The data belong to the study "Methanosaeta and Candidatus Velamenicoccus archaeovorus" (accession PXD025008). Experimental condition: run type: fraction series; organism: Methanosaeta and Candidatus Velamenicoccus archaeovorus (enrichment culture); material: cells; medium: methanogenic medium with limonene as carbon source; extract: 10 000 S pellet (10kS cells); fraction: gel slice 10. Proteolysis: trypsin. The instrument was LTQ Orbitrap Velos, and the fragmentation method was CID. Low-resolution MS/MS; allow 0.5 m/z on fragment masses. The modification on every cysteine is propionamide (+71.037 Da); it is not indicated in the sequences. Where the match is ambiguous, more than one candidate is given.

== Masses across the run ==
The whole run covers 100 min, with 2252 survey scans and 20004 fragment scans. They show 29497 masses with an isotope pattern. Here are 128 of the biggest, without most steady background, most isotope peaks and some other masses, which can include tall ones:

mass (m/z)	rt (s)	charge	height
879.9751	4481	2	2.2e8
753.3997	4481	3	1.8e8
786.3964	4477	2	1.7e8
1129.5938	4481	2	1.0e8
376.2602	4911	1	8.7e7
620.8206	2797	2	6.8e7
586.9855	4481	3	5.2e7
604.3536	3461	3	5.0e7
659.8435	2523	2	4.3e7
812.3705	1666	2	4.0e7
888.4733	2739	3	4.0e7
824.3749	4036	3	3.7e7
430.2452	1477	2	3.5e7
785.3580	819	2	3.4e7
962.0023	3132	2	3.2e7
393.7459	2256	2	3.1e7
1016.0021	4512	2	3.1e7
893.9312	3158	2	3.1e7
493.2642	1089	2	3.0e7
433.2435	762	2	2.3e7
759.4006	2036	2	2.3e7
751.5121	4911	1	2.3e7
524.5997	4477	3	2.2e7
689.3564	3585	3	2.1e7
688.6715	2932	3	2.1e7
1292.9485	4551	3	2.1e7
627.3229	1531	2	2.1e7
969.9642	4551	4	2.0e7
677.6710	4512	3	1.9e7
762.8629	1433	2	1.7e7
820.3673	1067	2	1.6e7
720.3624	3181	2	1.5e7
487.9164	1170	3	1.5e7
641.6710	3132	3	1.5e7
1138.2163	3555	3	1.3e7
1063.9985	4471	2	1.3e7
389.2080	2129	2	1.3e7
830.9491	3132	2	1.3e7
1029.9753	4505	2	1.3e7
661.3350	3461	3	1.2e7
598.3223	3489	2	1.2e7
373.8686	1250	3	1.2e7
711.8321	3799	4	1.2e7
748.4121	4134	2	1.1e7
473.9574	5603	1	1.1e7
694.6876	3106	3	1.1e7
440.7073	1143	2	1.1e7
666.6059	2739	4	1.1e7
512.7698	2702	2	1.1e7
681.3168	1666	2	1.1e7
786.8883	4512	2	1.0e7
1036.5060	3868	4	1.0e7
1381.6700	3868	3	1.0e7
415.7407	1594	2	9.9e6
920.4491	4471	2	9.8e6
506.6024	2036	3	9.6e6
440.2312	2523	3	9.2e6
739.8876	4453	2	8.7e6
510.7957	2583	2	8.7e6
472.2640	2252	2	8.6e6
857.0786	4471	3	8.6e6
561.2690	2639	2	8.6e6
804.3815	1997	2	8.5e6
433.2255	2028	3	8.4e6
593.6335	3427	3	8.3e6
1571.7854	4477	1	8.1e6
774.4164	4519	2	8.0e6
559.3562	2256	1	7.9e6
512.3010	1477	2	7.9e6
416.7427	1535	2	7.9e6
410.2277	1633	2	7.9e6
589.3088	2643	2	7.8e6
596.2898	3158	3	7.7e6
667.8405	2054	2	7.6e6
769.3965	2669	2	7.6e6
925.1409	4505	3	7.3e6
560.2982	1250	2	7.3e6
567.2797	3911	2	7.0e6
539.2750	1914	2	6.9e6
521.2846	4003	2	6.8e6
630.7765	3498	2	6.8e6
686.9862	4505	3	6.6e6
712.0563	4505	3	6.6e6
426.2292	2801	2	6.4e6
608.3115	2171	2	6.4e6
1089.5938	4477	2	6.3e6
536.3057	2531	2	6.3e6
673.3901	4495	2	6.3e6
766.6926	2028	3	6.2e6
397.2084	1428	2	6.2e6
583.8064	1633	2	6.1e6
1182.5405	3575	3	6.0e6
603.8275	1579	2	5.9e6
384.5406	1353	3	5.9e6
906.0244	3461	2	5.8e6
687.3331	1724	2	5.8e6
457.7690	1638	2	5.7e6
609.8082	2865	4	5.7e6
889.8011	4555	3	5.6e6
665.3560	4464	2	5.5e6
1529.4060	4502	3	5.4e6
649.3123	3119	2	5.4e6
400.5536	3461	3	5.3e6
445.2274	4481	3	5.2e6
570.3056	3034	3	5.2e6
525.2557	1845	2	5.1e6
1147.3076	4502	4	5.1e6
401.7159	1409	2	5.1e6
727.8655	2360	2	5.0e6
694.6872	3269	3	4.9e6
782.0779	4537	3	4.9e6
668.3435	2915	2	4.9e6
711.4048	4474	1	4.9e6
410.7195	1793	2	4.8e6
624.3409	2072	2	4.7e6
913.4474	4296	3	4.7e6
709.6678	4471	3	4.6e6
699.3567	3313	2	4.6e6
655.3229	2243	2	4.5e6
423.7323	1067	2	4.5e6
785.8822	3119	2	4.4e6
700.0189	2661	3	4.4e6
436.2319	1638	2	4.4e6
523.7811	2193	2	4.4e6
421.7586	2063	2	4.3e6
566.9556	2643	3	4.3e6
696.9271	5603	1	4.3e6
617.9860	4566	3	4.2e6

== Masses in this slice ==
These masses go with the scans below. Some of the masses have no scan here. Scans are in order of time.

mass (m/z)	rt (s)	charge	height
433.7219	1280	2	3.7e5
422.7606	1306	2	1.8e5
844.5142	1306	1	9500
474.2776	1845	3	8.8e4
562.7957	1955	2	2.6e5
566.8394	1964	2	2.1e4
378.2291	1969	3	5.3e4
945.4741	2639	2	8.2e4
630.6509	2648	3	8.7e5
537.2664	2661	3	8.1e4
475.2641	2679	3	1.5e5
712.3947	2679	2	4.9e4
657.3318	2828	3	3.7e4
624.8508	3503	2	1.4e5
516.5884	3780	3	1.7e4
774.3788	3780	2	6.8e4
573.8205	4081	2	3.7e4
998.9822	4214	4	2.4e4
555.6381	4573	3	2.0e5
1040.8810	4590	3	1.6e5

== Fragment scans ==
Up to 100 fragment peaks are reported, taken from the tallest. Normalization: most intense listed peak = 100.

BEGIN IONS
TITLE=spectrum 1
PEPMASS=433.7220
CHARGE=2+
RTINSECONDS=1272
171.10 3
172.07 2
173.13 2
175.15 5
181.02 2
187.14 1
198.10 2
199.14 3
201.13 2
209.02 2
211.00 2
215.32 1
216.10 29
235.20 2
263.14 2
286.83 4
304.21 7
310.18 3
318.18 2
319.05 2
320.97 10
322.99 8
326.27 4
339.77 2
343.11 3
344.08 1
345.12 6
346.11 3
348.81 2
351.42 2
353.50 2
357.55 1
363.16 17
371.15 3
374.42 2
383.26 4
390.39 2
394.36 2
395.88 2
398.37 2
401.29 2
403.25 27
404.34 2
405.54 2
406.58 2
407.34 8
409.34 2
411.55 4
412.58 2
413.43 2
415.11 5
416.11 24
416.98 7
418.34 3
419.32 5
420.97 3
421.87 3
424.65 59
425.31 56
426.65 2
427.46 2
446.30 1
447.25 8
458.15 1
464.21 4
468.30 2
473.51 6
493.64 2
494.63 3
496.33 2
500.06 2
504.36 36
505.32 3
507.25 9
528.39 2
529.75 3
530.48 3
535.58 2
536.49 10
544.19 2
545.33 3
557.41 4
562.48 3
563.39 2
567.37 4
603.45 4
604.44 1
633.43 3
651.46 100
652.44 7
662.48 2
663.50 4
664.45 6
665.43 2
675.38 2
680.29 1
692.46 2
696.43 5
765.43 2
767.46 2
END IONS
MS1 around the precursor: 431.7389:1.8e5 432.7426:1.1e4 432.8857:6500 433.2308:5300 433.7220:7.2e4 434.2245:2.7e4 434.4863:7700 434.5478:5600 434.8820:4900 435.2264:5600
Match: TNFTVER [very strong, 99%]
Peak identities:
  175.15 y1
  304.21 y2
  403.25 y3
  504.36 y4
  651.46 y5
  216.10 b2
  363.16 b3
  464.21 b4
  633.43 y5-H2O
  199.14 b2-NH3
  345.12 b3-H2O
  447.25 b4-NH3
  545.33 b5-H2O
  424.65 precursor-H2O++
  404.34 y3 isotope
  505.32 y4 isotope
  652.44 y5 isotope

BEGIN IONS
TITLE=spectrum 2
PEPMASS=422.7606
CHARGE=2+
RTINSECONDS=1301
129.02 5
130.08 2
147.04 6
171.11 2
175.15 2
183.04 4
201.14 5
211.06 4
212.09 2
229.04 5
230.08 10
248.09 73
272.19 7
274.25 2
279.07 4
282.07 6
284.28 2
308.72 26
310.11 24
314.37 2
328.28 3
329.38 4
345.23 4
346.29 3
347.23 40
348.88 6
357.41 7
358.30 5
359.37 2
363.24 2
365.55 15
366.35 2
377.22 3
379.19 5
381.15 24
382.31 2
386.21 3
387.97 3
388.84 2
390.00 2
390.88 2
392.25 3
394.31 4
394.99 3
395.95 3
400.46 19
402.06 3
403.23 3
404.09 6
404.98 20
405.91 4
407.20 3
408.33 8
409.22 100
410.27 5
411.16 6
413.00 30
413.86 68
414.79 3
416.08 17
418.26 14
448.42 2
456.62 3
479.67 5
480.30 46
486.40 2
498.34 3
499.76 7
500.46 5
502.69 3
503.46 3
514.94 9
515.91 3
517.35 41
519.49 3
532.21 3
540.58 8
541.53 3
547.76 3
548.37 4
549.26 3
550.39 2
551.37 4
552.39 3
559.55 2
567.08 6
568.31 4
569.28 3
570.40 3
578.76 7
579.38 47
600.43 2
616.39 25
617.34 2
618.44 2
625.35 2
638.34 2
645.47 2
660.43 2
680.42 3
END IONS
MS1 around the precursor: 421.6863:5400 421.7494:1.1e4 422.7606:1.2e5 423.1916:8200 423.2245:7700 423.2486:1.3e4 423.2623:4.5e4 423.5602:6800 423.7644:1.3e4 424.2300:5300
Match: EVVVAVTK [very strong, 99%]
Peak identities:
  147.04 y1
  248.09 y2
  347.23 y3
  418.26 y4
  517.35 y5
  616.39 y6
  308.72 y6++
  229.04 b2
  498.34 b5
  230.08 y2-H2O
  211.06 b2-H2O
  310.11 b3-H2O
  409.22 b4-H2O
  480.30 b5-H2O
  579.38 b6-H2O
  680.42 b7-H2O
  201.14 a2
  413.86 precursor-H2O++
  410.27 b4-H2O isotope
  617.34 y6 isotope

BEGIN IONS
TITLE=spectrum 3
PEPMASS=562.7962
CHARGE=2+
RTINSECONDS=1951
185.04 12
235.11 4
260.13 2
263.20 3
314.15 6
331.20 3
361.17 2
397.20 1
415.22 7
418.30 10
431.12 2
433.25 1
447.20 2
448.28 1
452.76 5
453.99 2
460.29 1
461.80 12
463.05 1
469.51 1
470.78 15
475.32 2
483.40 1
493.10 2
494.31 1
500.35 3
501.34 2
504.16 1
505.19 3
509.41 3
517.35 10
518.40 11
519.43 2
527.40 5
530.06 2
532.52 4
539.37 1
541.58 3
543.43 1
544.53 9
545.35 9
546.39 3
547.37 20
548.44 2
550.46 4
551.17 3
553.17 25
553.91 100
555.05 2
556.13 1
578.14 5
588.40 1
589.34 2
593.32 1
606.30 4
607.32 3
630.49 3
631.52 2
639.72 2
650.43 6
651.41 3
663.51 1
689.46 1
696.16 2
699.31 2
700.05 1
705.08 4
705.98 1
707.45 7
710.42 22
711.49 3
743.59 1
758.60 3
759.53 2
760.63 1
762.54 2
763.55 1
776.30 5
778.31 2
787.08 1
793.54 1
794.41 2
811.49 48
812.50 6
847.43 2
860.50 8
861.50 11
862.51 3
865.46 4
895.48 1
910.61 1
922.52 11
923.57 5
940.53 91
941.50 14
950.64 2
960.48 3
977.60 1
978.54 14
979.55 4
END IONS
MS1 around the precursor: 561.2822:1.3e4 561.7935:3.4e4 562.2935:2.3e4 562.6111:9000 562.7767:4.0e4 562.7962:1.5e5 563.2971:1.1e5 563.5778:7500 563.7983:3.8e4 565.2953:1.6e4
Match: AIETYESAIK [very strong, 99%]
Peak identities:
  260.13 y2
  331.20 y3
  418.30 y4
  547.37 y5
  710.42 y6
  811.49 y7
  940.53 y8
  470.78 y8++
  527.40 y9++
  185.04 b2
  314.15 b3
  415.22 b4
  707.45 b6
  865.46 b8
  978.54 b9
  922.52 y8-H2O
  461.80 y8-H2O++
  518.40 y9-H2O++
  776.30 b7-H2O
  960.48 b9-H2O
  553.91 precursor-H2O++
  548.44 y5 isotope
  711.49 y6 isotope
  812.50 y7 isotope
  941.50 y8 isotope
  979.55 b9 isotope

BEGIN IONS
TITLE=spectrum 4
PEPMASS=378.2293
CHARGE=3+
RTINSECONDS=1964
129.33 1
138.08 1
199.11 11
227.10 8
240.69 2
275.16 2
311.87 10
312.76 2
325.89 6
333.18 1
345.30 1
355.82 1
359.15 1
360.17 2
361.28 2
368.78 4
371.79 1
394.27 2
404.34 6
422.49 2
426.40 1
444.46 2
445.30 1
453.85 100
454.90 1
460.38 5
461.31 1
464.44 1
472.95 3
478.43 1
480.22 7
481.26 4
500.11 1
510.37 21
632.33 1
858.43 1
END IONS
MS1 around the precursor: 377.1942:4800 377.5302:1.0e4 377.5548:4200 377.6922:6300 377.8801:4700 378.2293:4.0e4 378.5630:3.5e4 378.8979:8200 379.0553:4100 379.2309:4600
Match: LLVFAQADKK [very strong, 99%]
Peak identities:
  404.34 y7++
  453.85 y8++
  510.37 y9++
  227.10 b2
  325.89 b3
  472.95 b4
  199.11 a2

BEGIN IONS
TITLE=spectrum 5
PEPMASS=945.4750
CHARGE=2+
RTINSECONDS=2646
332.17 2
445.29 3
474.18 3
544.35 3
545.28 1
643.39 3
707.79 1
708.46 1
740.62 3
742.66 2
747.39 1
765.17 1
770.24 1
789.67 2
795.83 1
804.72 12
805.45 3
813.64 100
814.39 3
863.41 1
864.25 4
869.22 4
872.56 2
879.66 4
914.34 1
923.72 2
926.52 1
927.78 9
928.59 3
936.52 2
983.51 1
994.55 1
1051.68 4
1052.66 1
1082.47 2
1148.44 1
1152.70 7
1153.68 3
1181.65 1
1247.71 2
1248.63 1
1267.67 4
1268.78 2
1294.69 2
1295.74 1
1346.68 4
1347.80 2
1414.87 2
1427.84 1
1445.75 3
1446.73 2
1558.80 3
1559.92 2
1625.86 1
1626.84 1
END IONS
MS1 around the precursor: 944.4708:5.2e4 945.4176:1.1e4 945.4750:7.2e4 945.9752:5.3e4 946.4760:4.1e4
Match: YTPNFDTGDHVVVINAK [very strong, 99%]
Peak identities:
  445.29 y4
  544.35 y5
  643.39 y6
  879.66 y8
  1051.68 y10
  1152.70 y11
  1267.67 y12
  813.64 y15++
  1247.71 b11
  1346.68 b12
  1445.75 b13
  1558.80 b14
  804.72 y15-H2O++
  545.28 y5 isotope
  1052.66 y10 isotope
  1153.68 y11 isotope
  1248.63 b11 isotope
  1268.78 y12 isotope
  1347.80 b12 isotope
  1446.73 b13 isotope
  1559.92 b14 isotope

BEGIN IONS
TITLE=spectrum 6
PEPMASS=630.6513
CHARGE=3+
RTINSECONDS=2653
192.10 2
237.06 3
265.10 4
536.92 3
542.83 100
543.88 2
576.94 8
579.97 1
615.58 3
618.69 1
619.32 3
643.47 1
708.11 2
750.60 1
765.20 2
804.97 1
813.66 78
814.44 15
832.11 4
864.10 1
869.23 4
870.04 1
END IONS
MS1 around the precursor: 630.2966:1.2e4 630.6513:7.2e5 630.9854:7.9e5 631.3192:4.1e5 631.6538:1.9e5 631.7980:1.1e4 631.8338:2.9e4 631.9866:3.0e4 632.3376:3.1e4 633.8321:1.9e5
Match: YTPNFDTGDHVVVINAK [strong, 90%]
Peak identities:
  576.94 y11++
  708.11 y13++
  765.20 y14++
  813.66 y15++
  542.83 y15+++
  265.10 b2
  237.06 a2

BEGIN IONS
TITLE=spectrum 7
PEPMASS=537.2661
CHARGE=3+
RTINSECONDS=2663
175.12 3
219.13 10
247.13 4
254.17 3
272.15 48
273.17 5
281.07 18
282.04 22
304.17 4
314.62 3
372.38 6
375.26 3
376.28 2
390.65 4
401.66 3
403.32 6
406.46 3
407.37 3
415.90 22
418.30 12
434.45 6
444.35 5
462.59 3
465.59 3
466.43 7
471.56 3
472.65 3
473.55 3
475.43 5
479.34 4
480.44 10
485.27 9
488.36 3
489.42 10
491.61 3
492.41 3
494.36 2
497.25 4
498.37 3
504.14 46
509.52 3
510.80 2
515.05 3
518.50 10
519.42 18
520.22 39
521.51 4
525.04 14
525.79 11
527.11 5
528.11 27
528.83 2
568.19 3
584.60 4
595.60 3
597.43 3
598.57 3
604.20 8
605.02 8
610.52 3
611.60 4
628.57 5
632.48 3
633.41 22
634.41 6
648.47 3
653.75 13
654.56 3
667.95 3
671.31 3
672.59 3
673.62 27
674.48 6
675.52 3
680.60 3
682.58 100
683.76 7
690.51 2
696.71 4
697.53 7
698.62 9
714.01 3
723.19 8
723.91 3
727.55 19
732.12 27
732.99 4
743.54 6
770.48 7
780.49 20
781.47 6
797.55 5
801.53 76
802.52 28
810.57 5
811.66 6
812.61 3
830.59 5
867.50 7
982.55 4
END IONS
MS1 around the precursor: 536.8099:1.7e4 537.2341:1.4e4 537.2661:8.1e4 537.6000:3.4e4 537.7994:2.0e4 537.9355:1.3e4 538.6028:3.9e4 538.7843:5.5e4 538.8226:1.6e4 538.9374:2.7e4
Match: FVRPQDSFDELEK [very strong, 99%]
Peak identities:
  518.50 y4
  633.41 y5
  780.49 y6
  867.50 y7
  982.55 y8
  682.58 y11++
  732.12 y12++
  247.13 b2
  403.32 b3
  628.57 b5
  743.54 b6
  830.59 b7
  415.90 b7++
  489.42 b8++
  673.62 y11-H2O++
  480.44 b8-H2O++
  219.13 a2
  634.41 y5 isotope
  781.47 y6 isotope

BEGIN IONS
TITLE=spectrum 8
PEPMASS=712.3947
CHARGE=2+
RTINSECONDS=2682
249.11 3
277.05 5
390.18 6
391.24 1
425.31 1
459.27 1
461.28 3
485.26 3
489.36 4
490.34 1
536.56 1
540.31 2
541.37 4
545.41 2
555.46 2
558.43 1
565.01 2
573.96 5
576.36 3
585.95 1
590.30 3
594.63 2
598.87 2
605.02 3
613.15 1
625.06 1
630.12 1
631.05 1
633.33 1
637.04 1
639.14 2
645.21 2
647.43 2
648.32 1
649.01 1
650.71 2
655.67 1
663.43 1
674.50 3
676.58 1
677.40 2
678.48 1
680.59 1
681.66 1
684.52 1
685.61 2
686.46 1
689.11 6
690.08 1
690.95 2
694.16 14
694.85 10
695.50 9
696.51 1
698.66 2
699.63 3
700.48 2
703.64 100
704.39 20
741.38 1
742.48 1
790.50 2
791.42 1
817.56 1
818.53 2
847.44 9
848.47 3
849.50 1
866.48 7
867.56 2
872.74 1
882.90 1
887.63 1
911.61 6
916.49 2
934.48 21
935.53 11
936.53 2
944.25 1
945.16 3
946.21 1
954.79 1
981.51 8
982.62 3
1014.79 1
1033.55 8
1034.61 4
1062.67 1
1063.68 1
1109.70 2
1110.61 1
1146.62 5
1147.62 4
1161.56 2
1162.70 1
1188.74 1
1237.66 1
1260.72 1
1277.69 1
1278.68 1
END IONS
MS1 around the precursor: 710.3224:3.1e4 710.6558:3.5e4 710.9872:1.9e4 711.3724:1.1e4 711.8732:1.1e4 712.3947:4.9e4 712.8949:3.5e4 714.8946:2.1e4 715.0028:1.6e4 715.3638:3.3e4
Match: QSVKDYLTATVAK [very strong, 99%]
Peak identities:
  489.36 y5
  590.30 y6
  866.48 y8
  981.51 y9
  1109.70 y10
  555.46 y10++
  605.02 y11++
  685.61 y7-H2O
  541.37 b5-NH3
  490.34 y5 isotope
  867.56 y8 isotope
  982.62 y9 isotope
  1110.61 y10 isotope

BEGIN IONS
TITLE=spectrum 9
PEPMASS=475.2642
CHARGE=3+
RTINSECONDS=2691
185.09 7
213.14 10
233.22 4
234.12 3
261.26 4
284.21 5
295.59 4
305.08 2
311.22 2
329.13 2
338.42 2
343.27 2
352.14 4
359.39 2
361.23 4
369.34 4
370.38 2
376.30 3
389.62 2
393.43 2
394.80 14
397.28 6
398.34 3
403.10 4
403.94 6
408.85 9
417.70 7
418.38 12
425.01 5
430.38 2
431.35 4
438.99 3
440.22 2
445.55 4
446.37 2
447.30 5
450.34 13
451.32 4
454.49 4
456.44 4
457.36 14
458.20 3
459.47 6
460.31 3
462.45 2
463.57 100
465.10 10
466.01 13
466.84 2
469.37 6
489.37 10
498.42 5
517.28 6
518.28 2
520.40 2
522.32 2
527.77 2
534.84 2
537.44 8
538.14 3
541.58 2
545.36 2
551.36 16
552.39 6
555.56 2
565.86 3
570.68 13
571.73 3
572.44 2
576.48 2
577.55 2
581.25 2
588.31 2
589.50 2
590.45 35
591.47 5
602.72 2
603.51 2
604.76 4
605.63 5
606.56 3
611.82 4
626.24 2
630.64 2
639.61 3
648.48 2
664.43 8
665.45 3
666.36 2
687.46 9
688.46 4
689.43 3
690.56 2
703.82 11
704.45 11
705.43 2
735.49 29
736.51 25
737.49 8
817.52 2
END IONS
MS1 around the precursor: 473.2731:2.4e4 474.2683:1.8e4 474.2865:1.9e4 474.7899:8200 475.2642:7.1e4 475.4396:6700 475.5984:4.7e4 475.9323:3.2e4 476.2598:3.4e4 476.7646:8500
Match: QSVKDYLTATVAK [very strong, 98%]
Peak identities:
  418.38 y4
  489.37 y5
  590.45 y6
  704.45 b6-NH3
  408.85 b7-H2O++
  591.47 y6 isotope
  705.43 b6-NH3 isotope

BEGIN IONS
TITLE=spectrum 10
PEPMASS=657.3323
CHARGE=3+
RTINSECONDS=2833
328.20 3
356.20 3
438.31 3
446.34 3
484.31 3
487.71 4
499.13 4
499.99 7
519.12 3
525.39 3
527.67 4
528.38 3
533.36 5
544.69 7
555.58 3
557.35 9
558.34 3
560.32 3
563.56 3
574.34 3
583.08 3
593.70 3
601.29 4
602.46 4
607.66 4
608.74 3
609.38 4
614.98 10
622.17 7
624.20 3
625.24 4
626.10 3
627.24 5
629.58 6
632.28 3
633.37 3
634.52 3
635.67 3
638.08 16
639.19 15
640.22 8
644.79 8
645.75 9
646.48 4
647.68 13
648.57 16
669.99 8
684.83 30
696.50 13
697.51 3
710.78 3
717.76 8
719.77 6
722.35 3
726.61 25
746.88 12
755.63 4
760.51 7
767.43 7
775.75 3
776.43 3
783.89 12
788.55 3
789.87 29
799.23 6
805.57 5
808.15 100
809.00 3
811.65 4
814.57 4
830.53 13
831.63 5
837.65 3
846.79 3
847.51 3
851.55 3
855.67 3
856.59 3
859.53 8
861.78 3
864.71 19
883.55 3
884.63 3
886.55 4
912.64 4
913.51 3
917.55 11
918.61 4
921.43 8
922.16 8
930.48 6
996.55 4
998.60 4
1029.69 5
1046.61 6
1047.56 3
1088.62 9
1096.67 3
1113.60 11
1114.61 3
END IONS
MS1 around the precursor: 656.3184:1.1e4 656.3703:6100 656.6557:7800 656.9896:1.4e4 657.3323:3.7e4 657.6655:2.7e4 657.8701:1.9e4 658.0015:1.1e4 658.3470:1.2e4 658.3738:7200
Match: GANIYLRGENDAYLAAMK [very strong, 99%]
Peak identities:
  533.36 y5
  696.50 y6
  767.43 y7
  996.55 y9
  669.99 y12++
  726.61 y13++
  808.15 y14++
  864.71 y15++
  921.43 y16++
  614.98 y16+++
  356.20 b4
  632.28 b6
  788.55 b7
  1088.62 b10
  638.08 b12++
  697.51 y6 isotope

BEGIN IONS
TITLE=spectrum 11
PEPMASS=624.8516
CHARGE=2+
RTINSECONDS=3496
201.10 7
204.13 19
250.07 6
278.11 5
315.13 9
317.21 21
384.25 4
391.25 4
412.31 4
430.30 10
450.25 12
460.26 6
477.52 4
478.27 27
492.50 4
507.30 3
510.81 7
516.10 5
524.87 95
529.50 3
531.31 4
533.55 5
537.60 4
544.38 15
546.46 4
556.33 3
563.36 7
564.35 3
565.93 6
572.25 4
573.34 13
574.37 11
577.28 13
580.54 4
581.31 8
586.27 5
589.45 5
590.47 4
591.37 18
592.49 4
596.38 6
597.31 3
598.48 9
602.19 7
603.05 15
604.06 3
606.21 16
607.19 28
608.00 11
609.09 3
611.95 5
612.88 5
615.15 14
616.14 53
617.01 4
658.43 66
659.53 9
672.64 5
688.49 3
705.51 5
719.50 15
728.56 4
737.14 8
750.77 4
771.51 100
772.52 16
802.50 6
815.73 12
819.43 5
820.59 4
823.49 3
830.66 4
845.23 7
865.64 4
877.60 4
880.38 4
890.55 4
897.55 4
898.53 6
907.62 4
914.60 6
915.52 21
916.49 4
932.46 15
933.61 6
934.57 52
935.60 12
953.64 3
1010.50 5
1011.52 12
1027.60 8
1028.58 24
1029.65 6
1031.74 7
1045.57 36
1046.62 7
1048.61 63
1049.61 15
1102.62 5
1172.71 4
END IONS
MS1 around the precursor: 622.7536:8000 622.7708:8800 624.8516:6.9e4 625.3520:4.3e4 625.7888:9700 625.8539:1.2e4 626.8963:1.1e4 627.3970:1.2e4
Match: SLNYLNNILGK [very strong, 99%]
Peak identities:
  204.13 y2
  317.21 y3
  430.30 y4
  544.38 y5
  658.43 y6
  771.51 y7
  934.57 y8
  1048.61 y9
  524.87 y9++
  581.31 y10++
  201.10 b2
  315.13 b3
  478.27 b4
  591.37 b5
  705.51 b6
  819.43 b7
  932.46 b8
  1045.57 b9
  1102.62 b10
  412.31 y4-H2O
  460.26 b4-H2O
  573.34 b5-H2O
  802.50 b7-NH3
  914.60 b8-H2O
  915.52 b8-NH3
  1027.60 b9-H2O
  1028.58 b9-NH3
  450.25 a4
  563.36 a5
  616.14 precursor-H2O++
  592.49 b5 isotope
  659.53 y6 isotope
  772.52 y7 isotope
  916.49 b8-NH3 isotope
  933.61 b8 isotope
  935.60 y8 isotope
  1029.65 b9-NH3 isotope
  1046.62 b9 isotope
  1049.61 y9 isotope

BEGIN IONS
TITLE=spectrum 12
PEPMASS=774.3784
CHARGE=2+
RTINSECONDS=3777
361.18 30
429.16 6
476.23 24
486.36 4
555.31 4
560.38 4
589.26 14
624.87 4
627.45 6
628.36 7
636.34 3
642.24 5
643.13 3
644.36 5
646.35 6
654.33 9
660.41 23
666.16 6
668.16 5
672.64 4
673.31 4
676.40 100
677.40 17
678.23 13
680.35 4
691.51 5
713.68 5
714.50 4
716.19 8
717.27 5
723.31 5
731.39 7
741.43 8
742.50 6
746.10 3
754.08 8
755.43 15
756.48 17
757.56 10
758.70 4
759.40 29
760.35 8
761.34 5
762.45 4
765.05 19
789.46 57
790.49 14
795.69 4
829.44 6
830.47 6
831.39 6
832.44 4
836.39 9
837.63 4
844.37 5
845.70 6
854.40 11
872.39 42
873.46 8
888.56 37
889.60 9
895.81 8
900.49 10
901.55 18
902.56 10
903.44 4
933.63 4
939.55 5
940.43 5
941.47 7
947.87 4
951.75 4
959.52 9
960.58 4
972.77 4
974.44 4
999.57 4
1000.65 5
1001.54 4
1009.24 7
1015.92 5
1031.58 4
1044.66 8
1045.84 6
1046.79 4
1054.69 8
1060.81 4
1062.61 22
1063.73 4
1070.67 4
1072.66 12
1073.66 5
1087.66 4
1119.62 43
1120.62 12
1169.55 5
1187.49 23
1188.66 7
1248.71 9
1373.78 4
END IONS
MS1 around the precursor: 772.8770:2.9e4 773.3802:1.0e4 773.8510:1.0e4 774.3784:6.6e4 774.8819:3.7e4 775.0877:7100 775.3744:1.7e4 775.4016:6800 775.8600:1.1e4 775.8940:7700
Match: IDAEGCVISLDWR [very strong, 99%]
Peak identities:
  361.18 y2
  476.23 y3
  589.26 y4
  676.40 y5
  789.46 y6
  888.56 y7
  1062.61 y8
  1119.62 y9
  1248.71 y10
  429.16 b4
  486.36 b5
  660.41 b6
  759.40 b7
  872.39 b8
  959.52 b9
  1072.66 b10
  1187.49 b11
  1373.78 b12
  642.24 b6-H2O
  741.43 b7-H2O
  854.40 b8-H2O
  941.47 b9-H2O
  1054.69 b10-H2O
  1169.55 b11-H2O
  677.40 y5 isotope
  760.35 b7 isotope
  790.49 y6 isotope
  873.46 b8 isotope
  889.60 y7 isotope
  960.58 b9 isotope
  1063.73 y8 isotope
  1073.66 b10 isotope
  1120.62 y9 isotope
  1188.66 b11 isotope

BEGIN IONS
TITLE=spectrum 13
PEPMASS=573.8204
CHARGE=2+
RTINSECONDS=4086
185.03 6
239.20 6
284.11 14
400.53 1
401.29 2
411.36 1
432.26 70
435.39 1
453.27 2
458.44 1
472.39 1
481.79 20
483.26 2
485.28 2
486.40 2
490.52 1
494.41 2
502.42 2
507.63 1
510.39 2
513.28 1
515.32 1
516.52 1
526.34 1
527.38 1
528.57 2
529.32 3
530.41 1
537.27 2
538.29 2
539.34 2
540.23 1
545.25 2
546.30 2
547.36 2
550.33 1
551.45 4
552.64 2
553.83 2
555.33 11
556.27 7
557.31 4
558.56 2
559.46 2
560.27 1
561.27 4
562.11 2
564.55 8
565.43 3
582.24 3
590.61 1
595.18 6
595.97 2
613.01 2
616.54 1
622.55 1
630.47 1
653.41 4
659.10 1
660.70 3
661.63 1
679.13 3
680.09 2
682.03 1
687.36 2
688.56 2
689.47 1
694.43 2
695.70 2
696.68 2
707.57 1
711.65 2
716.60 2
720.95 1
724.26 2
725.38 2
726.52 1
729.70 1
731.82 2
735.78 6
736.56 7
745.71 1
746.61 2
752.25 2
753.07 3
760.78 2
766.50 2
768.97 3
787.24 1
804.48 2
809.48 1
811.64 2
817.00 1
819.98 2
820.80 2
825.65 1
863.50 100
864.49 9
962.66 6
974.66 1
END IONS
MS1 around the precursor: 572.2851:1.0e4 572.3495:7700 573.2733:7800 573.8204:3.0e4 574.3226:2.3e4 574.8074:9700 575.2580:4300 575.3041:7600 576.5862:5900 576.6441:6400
Match: ALVPLAEMFR [very strong, 99%]
Peak identities:
  582.24 y4
  653.41 y5
  863.50 y7
  432.26 y7++
  962.66 y8
  481.79 y8++
  185.03 b2
  284.11 b3
  864.49 y7 isotope

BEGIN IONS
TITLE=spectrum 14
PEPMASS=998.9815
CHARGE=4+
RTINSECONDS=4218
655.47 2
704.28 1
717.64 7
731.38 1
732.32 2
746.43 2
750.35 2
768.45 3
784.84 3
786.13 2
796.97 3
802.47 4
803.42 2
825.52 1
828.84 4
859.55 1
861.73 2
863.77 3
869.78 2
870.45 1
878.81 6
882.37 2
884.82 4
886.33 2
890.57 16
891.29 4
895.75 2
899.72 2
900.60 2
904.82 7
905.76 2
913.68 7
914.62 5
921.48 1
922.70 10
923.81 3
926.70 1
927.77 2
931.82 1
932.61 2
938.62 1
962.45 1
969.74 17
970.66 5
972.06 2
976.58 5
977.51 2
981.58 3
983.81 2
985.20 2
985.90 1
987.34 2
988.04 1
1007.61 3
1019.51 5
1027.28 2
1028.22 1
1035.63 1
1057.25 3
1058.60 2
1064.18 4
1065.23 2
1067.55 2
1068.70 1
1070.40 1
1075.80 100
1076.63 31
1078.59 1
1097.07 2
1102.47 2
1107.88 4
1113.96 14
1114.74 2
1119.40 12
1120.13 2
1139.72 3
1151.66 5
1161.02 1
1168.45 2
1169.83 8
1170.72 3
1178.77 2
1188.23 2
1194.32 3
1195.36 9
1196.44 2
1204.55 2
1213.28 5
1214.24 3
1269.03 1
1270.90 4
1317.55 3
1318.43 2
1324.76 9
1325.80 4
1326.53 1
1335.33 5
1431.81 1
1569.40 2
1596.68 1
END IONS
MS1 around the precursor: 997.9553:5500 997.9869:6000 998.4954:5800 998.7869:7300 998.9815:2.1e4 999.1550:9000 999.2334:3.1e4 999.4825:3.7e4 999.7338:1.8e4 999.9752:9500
Match: SYYQILGLEKEPFSTSPDPDFFYQSQEHQAALTR [very strong, 99%]
Peak identities:
  969.74 y16++
  1075.80 y18++
  1119.40 y19++
  1169.83 y20++
  1213.28 y21++
  1335.33 y23++
  890.57 y23+++
  1113.96 y29+++
  655.47 b5
  768.45 b6
  1195.36 b10
  1324.76 b11
  922.70 b16++
  750.35 b6-H2O
  1196.44 b10 isotope
  1325.80 b11 isotope

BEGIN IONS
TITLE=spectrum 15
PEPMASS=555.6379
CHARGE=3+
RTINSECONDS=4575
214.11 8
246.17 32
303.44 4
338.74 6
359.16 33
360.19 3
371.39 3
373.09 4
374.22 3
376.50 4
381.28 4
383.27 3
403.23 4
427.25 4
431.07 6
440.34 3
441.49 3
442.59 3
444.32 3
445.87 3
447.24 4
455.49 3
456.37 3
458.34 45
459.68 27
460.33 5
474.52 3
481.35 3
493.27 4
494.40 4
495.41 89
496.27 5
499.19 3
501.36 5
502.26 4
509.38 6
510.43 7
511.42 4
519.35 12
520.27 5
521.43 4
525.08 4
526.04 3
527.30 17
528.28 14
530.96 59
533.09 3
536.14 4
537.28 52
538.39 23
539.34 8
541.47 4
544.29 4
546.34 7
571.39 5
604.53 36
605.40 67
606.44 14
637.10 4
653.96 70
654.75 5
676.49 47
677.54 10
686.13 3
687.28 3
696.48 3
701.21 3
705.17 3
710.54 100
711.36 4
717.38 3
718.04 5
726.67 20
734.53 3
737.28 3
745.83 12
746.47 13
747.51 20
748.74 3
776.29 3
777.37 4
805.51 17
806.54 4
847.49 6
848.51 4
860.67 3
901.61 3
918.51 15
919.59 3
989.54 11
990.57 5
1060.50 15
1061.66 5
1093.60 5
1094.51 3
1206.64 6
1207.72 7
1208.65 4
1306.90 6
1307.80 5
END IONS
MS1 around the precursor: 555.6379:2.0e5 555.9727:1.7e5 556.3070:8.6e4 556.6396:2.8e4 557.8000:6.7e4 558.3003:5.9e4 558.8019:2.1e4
Match: NVDEIYALAAFVLAR [very strong, 99%]
Peak identities:
  246.17 y2
  359.16 y3
  458.34 y4
  605.40 y5
  676.49 y6
  747.51 y7
  860.67 y8
  726.67 y13++
  214.11 b2
  571.39 b5
  734.53 b6
  805.51 b7
  918.51 b8
  459.68 b8++
  989.54 b9
  495.41 b9++
  1060.50 b10
  530.96 b10++
  653.96 b12++
  710.54 b13++
  745.83 b14++
  604.53 y11++ or b11++
  360.19 y3 isotope
  606.44 y5 isotope
  677.54 y6 isotope
  806.54 b7 isotope
  919.59 b8 isotope
  990.57 b9 isotope
  1061.66 b10 isotope

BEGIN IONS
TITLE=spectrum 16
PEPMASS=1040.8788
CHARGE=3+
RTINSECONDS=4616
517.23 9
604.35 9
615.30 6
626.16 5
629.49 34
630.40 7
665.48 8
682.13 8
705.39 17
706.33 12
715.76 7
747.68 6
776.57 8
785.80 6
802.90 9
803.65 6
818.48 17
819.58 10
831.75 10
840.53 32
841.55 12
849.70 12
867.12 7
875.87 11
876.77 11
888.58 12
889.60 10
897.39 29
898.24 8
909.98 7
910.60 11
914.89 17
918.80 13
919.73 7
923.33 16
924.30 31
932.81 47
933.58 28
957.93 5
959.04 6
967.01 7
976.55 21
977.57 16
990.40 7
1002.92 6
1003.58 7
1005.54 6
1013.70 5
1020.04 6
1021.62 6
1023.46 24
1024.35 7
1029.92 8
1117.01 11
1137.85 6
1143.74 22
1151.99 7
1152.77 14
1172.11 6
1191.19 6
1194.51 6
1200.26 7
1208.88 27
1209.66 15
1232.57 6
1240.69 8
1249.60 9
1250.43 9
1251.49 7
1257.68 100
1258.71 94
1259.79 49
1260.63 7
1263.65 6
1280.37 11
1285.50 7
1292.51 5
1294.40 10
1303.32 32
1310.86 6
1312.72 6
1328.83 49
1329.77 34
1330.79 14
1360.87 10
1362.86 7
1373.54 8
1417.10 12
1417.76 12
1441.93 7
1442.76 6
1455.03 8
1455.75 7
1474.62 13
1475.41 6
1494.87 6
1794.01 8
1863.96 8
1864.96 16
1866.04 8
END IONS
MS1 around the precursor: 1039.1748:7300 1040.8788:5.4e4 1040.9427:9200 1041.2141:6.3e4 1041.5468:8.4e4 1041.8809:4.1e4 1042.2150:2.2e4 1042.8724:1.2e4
Match: RIFSSTDLESLLMGELAPLASAITSDINR [very strong, 99%]
Peak identities:
  517.23 y4
  604.35 y5
  705.39 y6
  818.48 y7
  976.55 y9
  1257.68 y12
  629.49 y12++
  1328.83 y13
  1441.93 y14
  1249.60 b11
  1362.86 b12
  840.53 b15++
  897.39 b16++
  1863.96 b17
  932.81 b17++
  1117.01 b21++
  1208.88 b23++
  1240.69 y12-NH3
  1232.57 b11-NH3
  1417.10 b27++ or y27-H2O++
  819.58 y7 isotope
  977.57 y9 isotope
  1250.43 b11 isotope
  1258.71 y12 isotope
  1329.77 y13 isotope
  1442.76 y14 isotope

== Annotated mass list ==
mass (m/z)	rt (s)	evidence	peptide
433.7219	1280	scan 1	TNFTVER
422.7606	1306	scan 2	EVVVAVTK
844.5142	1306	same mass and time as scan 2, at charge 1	EVVVAVTK
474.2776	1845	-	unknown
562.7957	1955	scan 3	AIETYESAIK
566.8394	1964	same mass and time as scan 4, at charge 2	LLVFAQADKK
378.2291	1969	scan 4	LLVFAQADKK
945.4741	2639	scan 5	YTPNFDTGDHVVVINAK
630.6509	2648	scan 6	YTPNFDTGDHVVVINAK
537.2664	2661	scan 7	FVRPQDSFDELEK
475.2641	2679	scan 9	QSVKDYLTATVAK
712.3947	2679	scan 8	QSVKDYLTATVAK
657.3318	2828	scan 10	GANIYLRGENDAYLAAMK
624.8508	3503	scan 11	SLNYLNNILGK
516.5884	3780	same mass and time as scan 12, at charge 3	IDAEGCVISLDWR
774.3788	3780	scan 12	IDAEGCVISLDWR
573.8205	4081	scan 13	ALVPLAEMFR
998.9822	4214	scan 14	SYYQILGLEKEPFSTSPDPDFFYQSQEHQAALTR
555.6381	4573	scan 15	NVDEIYALAAFVLAR
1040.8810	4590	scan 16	RIFSSTDLESLLMGELAPLASAITSDINR